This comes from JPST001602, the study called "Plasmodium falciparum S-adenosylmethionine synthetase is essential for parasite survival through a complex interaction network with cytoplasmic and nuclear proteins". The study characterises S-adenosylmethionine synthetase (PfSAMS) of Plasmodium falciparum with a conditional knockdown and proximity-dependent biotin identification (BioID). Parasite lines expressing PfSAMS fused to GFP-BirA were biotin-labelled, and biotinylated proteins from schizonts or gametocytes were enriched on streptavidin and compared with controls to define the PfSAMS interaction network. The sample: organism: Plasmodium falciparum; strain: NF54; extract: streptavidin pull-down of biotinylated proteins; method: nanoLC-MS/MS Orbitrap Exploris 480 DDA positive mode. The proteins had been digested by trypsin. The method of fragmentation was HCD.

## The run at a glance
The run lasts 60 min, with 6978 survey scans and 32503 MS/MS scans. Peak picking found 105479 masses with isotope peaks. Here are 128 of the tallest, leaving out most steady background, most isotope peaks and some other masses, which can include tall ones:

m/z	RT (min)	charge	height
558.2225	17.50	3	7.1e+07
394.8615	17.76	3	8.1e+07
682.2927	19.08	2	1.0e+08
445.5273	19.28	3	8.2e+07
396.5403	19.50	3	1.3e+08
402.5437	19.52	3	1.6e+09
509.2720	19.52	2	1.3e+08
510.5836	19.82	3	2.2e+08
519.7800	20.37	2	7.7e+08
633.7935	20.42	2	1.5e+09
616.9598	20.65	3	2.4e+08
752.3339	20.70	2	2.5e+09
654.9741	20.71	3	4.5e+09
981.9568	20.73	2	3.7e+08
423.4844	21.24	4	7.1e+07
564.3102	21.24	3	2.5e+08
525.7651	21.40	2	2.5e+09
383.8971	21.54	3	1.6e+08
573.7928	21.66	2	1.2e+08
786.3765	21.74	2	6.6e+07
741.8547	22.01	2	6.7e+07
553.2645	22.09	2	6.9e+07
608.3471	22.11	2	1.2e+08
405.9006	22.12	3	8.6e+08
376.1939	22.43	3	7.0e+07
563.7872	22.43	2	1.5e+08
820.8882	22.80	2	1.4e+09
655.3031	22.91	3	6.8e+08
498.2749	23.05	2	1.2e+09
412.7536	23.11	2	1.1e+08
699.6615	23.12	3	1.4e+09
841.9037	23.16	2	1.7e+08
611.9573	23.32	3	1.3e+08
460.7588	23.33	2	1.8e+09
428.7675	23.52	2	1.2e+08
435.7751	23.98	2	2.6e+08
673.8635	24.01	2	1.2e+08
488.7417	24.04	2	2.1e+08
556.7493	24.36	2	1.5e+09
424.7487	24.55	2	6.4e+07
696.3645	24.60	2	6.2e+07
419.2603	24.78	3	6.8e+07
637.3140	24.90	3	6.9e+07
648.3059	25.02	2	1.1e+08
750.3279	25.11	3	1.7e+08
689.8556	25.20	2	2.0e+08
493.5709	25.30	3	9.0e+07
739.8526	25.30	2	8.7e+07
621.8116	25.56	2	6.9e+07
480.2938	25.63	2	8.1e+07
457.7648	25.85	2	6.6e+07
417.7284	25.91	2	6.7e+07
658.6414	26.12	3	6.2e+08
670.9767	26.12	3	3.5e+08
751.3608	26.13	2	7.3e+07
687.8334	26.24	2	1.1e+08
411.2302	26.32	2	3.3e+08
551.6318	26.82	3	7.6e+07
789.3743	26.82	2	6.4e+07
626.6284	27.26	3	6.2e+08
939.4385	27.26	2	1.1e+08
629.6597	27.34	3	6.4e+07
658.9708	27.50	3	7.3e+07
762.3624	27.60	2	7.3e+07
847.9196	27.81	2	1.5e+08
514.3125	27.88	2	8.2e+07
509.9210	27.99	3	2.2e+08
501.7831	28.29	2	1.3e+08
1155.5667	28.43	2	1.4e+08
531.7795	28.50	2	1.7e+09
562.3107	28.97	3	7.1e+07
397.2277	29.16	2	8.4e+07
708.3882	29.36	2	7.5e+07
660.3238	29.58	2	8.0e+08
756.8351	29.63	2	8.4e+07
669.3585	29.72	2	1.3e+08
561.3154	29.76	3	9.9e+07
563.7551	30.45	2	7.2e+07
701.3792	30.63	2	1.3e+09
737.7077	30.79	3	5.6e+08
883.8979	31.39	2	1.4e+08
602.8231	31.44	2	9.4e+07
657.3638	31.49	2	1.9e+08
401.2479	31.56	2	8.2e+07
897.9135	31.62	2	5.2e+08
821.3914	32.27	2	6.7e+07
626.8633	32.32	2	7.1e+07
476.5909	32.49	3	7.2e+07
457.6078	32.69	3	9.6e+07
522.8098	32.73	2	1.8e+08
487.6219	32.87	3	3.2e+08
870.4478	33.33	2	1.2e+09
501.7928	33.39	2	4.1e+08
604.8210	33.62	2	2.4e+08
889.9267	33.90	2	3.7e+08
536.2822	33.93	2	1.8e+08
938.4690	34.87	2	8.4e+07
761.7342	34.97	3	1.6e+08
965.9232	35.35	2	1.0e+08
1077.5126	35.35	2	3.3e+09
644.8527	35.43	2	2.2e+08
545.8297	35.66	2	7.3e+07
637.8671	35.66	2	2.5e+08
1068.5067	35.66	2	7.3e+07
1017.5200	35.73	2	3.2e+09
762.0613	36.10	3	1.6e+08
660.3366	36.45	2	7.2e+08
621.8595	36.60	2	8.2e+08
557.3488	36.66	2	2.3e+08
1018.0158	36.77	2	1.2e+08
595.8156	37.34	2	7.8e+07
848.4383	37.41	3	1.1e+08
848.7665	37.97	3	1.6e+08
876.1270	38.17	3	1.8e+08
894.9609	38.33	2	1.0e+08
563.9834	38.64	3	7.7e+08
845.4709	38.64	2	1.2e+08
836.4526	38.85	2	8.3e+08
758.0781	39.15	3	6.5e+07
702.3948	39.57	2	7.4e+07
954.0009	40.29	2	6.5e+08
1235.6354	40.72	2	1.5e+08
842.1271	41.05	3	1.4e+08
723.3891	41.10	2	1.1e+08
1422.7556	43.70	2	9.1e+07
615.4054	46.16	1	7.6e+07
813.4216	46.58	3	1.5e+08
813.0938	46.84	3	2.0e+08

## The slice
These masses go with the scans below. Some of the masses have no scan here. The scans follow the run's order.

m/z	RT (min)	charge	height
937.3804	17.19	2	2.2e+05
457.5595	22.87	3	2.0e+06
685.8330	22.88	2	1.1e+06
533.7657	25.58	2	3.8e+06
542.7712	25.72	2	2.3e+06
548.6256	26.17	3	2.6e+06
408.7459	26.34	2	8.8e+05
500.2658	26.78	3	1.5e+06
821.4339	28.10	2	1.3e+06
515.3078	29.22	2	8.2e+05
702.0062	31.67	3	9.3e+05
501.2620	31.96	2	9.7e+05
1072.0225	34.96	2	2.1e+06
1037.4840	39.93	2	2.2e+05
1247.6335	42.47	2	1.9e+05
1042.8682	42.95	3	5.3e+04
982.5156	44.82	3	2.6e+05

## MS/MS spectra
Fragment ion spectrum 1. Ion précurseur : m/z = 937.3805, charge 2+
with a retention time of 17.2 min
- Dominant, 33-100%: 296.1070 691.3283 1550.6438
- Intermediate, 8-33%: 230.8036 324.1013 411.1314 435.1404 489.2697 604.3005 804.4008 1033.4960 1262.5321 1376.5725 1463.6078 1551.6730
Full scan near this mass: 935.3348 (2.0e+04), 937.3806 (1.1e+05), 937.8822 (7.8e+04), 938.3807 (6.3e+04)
Best hit: C[Carbamidomethyl]YSSNNDDNISDENVK (secure)
Assigned peaks:
a2	296.1070
b2	324.1013
b3	411.1314
y4	489.2697
y5	604.3005
y6	691.3283
y7	804.4008
y9	1033.4960
y11	1262.5321
y12	1376.5725
y13	1463.6078
y14	1550.6438

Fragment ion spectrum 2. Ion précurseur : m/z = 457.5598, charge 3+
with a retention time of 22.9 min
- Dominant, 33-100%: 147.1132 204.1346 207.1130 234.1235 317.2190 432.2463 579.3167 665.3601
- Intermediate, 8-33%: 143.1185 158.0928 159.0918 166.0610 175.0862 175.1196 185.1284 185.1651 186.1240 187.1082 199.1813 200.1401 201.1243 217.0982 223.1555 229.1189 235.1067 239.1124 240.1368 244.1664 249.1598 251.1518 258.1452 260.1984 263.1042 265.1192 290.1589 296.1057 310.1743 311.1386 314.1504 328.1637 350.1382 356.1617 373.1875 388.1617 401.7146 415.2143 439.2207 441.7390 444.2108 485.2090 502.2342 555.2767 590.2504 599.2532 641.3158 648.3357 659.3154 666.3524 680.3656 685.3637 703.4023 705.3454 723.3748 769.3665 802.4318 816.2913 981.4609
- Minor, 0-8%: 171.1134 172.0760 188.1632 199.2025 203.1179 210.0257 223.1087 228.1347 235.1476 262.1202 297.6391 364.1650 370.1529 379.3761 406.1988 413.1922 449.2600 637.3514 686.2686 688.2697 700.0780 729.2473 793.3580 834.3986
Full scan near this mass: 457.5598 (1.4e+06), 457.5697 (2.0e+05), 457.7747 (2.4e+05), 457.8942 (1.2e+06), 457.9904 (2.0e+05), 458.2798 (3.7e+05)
Best hit: NFKEEGSFDLGK (secure)
Assigned peaks:
y1	147.1132
y2-H2O	186.1240
y2-NH3	187.1082
y2	204.1346
a2	234.1235
b2	262.1202
y5++	290.1589
y3	317.2190
int SFD	350.1382
b3-NH3	373.1875
b7-NH3++	388.1617
y4-NH3	415.2143
y4	432.2463
int KEEG	444.2108
b4-NH3	502.2342
y10++	555.2767
y5	579.3167
y6-H2O	648.3357
y6	666.3524
y7-H2O	705.3454
y7	723.3748
y8-H2O	834.3986
y9	981.4609

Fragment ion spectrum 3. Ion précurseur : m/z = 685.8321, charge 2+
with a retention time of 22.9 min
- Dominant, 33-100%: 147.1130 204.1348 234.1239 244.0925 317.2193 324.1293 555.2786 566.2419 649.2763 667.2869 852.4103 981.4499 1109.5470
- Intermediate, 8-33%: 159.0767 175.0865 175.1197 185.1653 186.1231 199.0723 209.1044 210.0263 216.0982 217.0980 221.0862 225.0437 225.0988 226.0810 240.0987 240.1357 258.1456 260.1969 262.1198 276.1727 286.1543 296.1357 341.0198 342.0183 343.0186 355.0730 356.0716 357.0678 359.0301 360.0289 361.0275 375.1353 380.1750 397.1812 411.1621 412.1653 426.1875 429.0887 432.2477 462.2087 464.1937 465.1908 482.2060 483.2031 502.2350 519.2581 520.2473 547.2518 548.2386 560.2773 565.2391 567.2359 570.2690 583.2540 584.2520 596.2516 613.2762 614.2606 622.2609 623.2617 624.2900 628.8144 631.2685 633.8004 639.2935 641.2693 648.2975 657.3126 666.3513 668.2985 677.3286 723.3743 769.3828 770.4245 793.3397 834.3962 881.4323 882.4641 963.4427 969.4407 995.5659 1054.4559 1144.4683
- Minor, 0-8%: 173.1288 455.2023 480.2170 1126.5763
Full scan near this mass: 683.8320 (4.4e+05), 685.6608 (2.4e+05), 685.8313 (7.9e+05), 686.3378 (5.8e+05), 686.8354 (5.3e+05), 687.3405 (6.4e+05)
The same neutral mass as scan 2, in a different charge state and at about the same time. The peaks in common include scan 2's y1, y2, y3, y4, y6, y7, y9 and y10++.
Best hit: NFKEEGSFDLGK (secure)
Assigned peaks:
y1	147.1130
y2-H2O	186.1231
y2	204.1348
a2	234.1239
b2	262.1198
y3	317.2193
y4	432.2477
b4-NH3	502.2350
b4	519.2581
y10++	555.2786
y11++	628.8144
b5-NH3	631.2685
b5	648.2975
y6	666.3513
parent-NH3++	677.3286
y7	723.3743
y8-H2O	834.3962
y8	852.4103
y9-H2O	963.4427
y9	981.4499
b9	1054.4559
y10	1109.5470

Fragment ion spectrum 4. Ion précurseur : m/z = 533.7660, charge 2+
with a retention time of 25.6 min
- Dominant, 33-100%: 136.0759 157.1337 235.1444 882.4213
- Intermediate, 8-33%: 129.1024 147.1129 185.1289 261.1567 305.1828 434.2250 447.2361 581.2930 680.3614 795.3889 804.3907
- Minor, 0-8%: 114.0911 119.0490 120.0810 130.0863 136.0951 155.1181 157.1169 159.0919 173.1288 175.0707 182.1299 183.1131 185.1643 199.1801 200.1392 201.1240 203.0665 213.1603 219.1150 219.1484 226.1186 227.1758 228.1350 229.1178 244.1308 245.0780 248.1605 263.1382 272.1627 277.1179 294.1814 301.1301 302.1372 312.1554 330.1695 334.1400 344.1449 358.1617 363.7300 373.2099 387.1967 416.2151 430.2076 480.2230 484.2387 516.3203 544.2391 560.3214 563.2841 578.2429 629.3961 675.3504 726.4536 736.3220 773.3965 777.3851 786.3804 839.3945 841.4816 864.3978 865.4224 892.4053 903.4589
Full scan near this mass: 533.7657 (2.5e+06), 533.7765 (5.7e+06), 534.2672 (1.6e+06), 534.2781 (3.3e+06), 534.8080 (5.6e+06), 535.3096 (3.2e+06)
Best hit: YVEDIWNK (secure)
Assigned peaks:
y1-H2O	129.1024
y1-NH3	130.0863
immonium Y	136.0759
y1	147.1129
immonium W	159.0919
a2	235.1444
y2-NH3	244.1308
y2	261.1567
b2	263.1382
int VED	344.1449
int EDI	358.1617
y3-NH3	430.2076
y3	447.2361
int EDIW	544.2391
y4	560.3214
y5	675.3504
y6-H2O	786.3804
y6	804.3907
y7	903.4589
Apparently also in the isolation window: AISDVFEGTK (2+, m/z 533.78): b2 185.1289, y2 248.1605, b3 272.1627, y3 305.1828, y4 434.2250, y5 581.2930, y6 680.3614, y7 795.3889, y8 882.4213

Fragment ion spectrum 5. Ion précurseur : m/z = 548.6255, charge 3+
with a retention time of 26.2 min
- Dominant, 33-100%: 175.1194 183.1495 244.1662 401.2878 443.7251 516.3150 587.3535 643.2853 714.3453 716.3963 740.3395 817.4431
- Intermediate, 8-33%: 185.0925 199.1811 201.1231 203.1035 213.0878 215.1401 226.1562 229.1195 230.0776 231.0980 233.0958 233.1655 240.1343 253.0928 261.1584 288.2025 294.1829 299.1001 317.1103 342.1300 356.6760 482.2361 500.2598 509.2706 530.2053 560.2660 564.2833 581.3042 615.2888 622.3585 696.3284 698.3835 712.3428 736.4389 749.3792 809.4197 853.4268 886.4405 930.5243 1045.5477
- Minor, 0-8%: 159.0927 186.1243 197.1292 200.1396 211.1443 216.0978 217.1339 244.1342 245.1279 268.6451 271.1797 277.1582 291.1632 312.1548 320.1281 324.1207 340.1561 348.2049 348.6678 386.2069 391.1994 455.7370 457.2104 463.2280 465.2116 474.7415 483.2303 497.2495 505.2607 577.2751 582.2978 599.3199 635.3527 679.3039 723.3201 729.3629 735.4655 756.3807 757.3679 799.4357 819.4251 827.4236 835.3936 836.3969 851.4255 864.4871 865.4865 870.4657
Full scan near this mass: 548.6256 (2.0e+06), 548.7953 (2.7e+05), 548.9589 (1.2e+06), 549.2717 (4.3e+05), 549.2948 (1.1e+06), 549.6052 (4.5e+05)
Best hit: EKQNVDITEADIIR (secure)
Assigned peaks:
y1	175.1194
b3-NH3++	185.0925
b2-H2O	240.1343
y2-NH3	271.1797
y2	288.2025
y5++	294.1829
b6-H2O++	348.6678
b3	386.2069
y3	401.2878
b8-H2O++	455.7370
b4-H2O	482.2361
y4	516.3150
b5-H2O	581.3042
b5-NH3	582.2978
y5	587.3535
b5	599.3199
b6-H2O	696.3284
y6-H2O	698.3835
b6	714.3453
y6	716.3963
y7-H2O	799.4357
b7-H2O	809.4197
y7	817.4431
b7	827.4236
y8	930.5243
y9	1045.5477

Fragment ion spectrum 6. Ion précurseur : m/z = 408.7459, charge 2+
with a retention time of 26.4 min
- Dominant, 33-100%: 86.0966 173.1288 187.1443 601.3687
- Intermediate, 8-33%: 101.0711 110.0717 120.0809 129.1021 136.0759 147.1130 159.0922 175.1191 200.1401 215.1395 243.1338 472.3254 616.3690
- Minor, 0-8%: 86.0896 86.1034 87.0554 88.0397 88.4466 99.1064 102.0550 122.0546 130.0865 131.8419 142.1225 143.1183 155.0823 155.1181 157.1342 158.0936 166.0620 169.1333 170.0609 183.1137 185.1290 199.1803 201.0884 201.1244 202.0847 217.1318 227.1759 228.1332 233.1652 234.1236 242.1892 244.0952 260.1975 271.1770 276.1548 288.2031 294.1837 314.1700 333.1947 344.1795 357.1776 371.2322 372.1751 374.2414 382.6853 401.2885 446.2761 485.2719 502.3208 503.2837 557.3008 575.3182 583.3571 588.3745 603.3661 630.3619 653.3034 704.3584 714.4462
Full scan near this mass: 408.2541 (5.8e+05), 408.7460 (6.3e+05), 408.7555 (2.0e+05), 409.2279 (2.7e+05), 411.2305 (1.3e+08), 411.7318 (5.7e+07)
Best hit: SILENIK (favoured); else SLLENLK (outside chance)
Assigned peaks (best match):
immonium L/I	86.0966
immonium N	87.0554
immonium E	102.0550
y1-H2O	129.1021
y1-NH3	130.0865
y1	147.1130
a2	173.1288
b2-H2O	183.1137
b2	201.1244
y2-H2O	242.1892
y2	260.1975
int LEN	357.1776
y3	374.2414
y4-H2O	485.2719
y4	503.2837
b5	557.3008
y5	616.3690

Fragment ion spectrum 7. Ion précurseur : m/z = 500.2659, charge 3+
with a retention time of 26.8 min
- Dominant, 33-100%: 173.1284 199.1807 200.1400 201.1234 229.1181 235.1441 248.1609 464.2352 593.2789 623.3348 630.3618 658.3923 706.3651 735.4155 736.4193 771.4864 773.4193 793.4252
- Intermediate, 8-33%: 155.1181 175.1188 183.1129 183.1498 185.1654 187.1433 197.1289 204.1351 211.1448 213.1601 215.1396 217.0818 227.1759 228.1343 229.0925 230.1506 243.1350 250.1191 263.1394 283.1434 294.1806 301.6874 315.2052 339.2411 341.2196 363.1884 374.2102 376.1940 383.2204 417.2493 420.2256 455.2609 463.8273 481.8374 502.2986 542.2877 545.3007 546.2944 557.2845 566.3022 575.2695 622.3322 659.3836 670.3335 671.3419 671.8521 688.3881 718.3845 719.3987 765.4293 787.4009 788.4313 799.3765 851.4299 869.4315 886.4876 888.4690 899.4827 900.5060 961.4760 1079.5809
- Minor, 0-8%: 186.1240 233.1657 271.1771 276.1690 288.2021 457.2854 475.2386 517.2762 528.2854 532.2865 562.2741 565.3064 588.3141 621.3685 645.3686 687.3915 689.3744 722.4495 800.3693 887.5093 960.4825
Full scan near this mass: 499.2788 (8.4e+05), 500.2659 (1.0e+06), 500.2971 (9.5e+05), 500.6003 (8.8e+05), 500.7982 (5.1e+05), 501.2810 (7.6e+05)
Best hit: SGFKPLYIETDTK (secure)
Assigned peaks:
y2-H2O	230.1506
y2	248.1609
int KPL	339.2411
y3	363.1884
int PLY	374.2102
b4	420.2256
y4	464.2352
b5	517.2762
y5-H2O	575.2695
y5	593.2789
b6	630.3618
y6	706.3651
a7	765.4293
b7	793.4252
y7	869.4315

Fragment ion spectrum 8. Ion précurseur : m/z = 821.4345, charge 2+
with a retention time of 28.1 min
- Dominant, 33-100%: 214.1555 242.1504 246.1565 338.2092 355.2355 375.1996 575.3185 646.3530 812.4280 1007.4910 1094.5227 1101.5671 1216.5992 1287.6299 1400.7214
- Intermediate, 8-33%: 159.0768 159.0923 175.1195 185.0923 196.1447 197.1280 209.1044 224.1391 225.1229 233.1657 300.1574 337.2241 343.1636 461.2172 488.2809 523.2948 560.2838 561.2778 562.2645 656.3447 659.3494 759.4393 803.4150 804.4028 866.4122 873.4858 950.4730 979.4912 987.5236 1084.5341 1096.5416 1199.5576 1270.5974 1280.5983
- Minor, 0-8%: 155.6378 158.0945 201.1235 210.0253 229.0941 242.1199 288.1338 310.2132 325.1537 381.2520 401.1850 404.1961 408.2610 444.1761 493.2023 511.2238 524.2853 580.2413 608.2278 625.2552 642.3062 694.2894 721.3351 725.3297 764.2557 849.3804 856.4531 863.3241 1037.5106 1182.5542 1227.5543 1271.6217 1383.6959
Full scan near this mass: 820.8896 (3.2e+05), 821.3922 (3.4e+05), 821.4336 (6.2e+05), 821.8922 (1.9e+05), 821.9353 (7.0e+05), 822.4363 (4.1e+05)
Best hit: QLLADNNNIASIEAR (secure)
Assigned peaks:
y1-NH3	158.0945
int AS	159.0768
y1	175.1195
int SI	201.1235
a2	214.1555
b2-H2O	224.1391
b2-NH3	225.1229
int NN	229.0941
b2	242.1504
y2	246.1565
int LAD	300.1574
b3-H2O	337.2241
b3-NH3	338.2092
b3	355.2355
y3	375.1996
b4-H2O	408.2610
y4	488.2809
b5-H2O	523.2948
y5	575.3185
y6	646.3530
y7	759.4393
parent-H2O++	812.4280
y8-NH3	856.4531
y8	873.4858
b9-NH3	979.4912
y9	987.5236
y10-NH3	1084.5341
y10	1101.5671
y11-NH3	1199.5576
y11	1216.5992
y12-NH3	1270.5974
y12	1287.6299
y13-NH3	1383.6959
y13	1400.7214

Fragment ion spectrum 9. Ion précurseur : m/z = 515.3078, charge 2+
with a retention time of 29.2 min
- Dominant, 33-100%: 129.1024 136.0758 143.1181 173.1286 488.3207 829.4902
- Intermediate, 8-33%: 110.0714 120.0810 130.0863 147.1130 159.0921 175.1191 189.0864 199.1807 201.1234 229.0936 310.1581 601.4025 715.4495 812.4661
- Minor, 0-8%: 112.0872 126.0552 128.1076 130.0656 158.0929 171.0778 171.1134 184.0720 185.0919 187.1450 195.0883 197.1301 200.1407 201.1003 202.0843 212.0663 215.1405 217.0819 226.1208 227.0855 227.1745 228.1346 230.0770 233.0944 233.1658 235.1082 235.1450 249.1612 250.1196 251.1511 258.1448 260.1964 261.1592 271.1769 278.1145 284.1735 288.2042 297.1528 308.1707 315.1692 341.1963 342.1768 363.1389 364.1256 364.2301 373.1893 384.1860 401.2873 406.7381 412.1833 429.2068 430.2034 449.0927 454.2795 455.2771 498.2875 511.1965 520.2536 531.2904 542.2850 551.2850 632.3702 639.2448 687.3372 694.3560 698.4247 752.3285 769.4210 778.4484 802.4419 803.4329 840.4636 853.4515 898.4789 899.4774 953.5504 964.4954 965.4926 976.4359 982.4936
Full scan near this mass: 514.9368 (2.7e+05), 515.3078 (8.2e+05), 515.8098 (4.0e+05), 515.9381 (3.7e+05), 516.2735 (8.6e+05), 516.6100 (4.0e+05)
Best hit: SINNISLLR (secure)
Assigned peaks:
immonium R-NH3	112.0872
y1-NH3	158.0929
a2	173.1286
y1	175.1191
b2	201.1234
y2-NH3	271.1769
y2	288.2042
b3-H2O	297.1528
b3	315.1692
int INN	342.1768
y3	401.2873
y7-NH3++	406.7381
b4-NH3	412.1833
b4	429.2068
y4	488.3207
y5	601.4025
y6-NH3	698.4247
y6	715.4495
y7-NH3	812.4661
y7	829.4902

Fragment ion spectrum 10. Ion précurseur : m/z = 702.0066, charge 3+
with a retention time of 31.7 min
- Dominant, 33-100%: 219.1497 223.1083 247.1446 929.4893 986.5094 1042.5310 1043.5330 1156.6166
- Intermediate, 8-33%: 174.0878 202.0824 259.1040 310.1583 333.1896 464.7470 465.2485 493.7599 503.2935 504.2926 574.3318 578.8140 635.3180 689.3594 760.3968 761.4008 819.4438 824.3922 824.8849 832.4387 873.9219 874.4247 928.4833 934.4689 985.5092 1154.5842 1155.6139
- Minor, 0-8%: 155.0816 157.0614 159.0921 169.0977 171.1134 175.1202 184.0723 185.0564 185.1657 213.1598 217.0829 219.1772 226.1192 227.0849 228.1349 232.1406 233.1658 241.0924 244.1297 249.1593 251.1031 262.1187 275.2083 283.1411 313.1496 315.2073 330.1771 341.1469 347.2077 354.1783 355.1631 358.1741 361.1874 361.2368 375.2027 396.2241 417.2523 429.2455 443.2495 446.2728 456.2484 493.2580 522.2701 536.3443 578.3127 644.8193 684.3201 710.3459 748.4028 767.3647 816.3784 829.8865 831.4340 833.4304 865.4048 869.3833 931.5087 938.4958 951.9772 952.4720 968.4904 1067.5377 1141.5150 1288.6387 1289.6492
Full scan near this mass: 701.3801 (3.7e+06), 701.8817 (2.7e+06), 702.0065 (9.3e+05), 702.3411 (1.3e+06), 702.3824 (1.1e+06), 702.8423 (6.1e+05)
Best hit: NSGVVNNMK[Biotin]DALMNDKK (uncertain)
Assigned peaks:
a2	174.0878
b2-H2O	184.0723
b2-NH3	185.0564
b2	202.0824
b3-H2O	241.0924
y4-NH3++	244.1297
b3	259.1040
y2	275.2083
a4	330.1771
b4-NH3	341.1469
b4	358.1741
y5	635.3180
y9++	644.8193
y10++	710.3459
y6	748.4028
y11++	767.3647
b8	816.3784
y7	819.4438
y12++	824.3922
y13-NH3++	865.4048
y13++	873.9219
y13++ M+1	874.4247
y8	934.4689
y15++	951.9772
y15++ M+1	952.4720
y9	1288.6387
y9 M+1	1289.6492

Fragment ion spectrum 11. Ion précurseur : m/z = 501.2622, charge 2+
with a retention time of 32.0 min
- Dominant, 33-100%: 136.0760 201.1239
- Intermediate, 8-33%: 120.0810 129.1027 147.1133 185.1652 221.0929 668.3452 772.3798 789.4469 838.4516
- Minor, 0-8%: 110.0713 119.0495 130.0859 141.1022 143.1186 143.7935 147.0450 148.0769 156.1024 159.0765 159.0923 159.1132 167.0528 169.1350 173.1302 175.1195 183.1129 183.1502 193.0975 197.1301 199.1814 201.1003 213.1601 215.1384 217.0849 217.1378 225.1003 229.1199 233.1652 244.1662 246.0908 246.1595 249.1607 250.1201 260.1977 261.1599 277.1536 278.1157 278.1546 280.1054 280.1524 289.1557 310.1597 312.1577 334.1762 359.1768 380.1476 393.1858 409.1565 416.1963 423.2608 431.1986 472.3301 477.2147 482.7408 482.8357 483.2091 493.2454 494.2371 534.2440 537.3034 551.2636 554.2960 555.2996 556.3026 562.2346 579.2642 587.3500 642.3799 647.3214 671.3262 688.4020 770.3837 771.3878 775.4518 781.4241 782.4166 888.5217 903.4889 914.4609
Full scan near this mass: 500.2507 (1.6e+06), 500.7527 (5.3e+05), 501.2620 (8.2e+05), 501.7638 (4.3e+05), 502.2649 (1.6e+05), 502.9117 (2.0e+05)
Best hit: YGLMNYLK (secure)
Assigned peaks:
y1-H2O	129.1027
y1-NH3	130.0859
immonium Y	136.0760
y1	147.1133
a2	193.0975
b2	221.0929
int MN	246.0908
int YL-CO	249.1607
int NY-CO	250.1201
y2	260.1977
int YL	277.1536
int NY	278.1157
b3	334.1762
int LMN	359.1768
int MNY	409.1565
int GLMN	416.1963
y3	423.2608
y4	537.3034
a5	551.2636
b5-NH3	562.2346
b5	579.2642
y5	668.3452
y6	781.4241
y7	838.4516

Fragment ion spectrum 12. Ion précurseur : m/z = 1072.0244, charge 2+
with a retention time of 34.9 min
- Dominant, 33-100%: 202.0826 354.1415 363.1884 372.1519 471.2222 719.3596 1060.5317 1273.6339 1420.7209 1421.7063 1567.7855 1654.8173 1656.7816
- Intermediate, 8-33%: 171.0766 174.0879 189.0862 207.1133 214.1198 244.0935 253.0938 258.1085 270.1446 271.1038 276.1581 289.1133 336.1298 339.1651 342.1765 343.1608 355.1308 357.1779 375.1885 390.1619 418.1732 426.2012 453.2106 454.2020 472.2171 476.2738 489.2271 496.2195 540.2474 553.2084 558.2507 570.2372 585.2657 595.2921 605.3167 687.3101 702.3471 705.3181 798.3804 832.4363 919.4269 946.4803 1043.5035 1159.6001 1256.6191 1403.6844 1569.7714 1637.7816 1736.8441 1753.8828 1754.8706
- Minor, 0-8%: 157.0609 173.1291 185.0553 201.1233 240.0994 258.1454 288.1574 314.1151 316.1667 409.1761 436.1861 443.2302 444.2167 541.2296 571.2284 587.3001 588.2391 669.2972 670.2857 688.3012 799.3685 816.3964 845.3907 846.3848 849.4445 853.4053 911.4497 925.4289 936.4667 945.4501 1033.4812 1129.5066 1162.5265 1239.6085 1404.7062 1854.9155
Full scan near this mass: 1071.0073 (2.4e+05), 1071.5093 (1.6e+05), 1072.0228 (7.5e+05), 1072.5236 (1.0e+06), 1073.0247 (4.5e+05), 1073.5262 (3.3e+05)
Best hit: NSSTVSFFNVNNINEISEK (secure)
Assigned peaks:
int ST-H2O	171.0766
int TV-CO	173.1291
a2	174.0879
b2-NH3	185.0553
int ST	189.0862
int TV	201.1233
b2	202.0826
int NV	214.1198
int NE	244.0935
y2-H2O	258.1454
int STV-H2O	270.1446
b3-H2O	271.1038
y2	276.1581
int STV	288.1574
b3	289.1133
int INE-H2O	339.1651
int NNI	342.1765
int INE	357.1779
y3	363.1884
b4-H2O	372.1519
int SSTV	375.1885
b4	390.1619
b5-H2O	471.2222
y4	476.2738
b5	489.2271
int SFFN	496.2195
b6-H2O	558.2507
y5-H2O	587.3001
y5	605.3167
y12-NH3++	702.3471
b7-H2O	705.3181
y6	719.3596
y7	832.4363
y8	946.4803
y9-NH3	1043.5035
y9	1060.5317
y10	1159.6001
y11-NH3	1256.6191
y11	1273.6339
y12-NH3	1403.6844
y12	1420.7209
y13	1567.7855
y14-NH3	1637.7816
y14	1654.8173
y15-NH3	1736.8441
y15	1753.8828
y16	1854.9155

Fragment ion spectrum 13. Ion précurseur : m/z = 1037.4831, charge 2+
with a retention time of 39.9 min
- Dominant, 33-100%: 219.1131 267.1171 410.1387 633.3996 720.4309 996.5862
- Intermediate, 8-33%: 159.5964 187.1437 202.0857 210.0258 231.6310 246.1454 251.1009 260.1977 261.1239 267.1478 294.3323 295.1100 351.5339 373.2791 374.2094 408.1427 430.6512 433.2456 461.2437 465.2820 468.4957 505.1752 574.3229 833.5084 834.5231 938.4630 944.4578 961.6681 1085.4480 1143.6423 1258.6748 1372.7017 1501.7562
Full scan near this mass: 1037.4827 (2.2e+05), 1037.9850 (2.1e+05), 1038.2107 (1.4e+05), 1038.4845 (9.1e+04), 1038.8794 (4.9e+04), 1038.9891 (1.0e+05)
Best hit: YMDYEDNFYLSPYIIK (secure)
Assigned peaks:
y2	260.1977
int PY	261.1239
a2	267.1171
b2	295.1100
y3	373.2791
int PYI	374.2094
int DYE	408.1427
b3	410.1387
y5	633.3996
y6	720.4309
y7	833.5084
y8	996.5862
y9	1143.6423
y11	1372.7017
y12	1501.7562

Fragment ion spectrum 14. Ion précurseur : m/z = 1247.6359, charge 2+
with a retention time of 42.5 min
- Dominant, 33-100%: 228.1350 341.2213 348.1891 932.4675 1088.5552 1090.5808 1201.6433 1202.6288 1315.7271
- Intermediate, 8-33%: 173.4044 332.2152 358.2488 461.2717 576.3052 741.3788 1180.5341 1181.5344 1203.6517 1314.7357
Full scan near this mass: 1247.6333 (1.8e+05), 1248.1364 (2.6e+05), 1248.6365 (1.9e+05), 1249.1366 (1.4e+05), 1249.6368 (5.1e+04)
Best hit: INLC[Carbamidomethyl]SSYDNLIIGVENLDINSK (probable)
Assigned peaks:
b2	228.1350
b3	341.2213
y3	348.1891
y4	461.2717
y5	576.3052
y8	932.4675
y10	1088.5552
b10	1180.5341
b10 M+1	1181.5344
y11	1201.6433
y12	1314.7357

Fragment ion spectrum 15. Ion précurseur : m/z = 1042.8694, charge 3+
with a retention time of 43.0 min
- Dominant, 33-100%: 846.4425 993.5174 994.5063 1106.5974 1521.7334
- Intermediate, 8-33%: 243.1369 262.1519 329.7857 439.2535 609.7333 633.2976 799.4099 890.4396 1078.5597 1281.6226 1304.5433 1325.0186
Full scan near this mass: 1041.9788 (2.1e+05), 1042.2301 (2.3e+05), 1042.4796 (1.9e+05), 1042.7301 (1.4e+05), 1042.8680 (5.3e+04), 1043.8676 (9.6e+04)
Best hit: ELLESDDKFGFIIVDGNGALFGTIQGNTR (uncertain)
Assigned peaks:
b2	243.1369
y8	846.4425
y9	993.5174
y10	1106.5974
b11	1281.6226

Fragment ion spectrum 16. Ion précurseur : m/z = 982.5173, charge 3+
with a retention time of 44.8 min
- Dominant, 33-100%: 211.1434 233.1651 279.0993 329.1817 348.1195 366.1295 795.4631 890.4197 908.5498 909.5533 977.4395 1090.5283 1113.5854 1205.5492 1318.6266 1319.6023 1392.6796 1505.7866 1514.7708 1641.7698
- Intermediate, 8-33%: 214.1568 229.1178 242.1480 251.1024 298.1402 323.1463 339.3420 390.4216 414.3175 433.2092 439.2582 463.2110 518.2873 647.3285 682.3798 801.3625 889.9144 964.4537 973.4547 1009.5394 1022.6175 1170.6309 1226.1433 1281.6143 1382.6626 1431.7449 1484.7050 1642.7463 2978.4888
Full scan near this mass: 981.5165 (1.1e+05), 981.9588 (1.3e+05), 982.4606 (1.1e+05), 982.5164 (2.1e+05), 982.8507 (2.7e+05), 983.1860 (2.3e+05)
Best hit: YDSIQLPIIDKDIIIDLSNEELEEK (probable)
Assigned peaks:
a2	251.1024
b2	279.0993
int SIQ	329.1817
b3-H2O	348.1195
b3	366.1295
int PIID	439.2582
y4	518.2873
y5	647.3285
int PIIDKD	682.3798
y7	890.4197
y8	977.4395
y9	1090.5283
y19++	1113.5854
y10	1205.5492
y11	1318.6266
y12	1431.7449

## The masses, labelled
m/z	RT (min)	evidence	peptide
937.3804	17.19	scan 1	C[Carbamidomethyl]YSSNNDDNISDENVK
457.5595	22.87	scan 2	NFKEEGSFDLGK
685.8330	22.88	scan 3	NFKEEGSFDLGK
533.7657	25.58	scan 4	YVEDIWNK
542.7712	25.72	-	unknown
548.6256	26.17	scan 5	EKQNVDITEADIIR
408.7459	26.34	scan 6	SILENIK (I or L uncertain)
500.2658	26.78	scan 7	SGFKPLYIETDTK
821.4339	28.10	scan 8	QLLADNNNIASIEAR
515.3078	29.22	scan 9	SINNISLLR
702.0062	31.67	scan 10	NSGVVNNMK[Biotin]DALMNDKK (only a guess)
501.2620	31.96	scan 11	YGLMNYLK
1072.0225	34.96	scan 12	NSSTVSFFNVNNINEISEK
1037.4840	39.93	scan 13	YMDYEDNFYLSPYIIK
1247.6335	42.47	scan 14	INLC[Carbamidomethyl]SSYDNLIIGVENLDINSK
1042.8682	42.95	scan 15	ELLESDDKFGFIIVDGNGALFGTIQGNTR (uncertain)
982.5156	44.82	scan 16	YDSIQLPIIDKDIIIDLSNEELEEK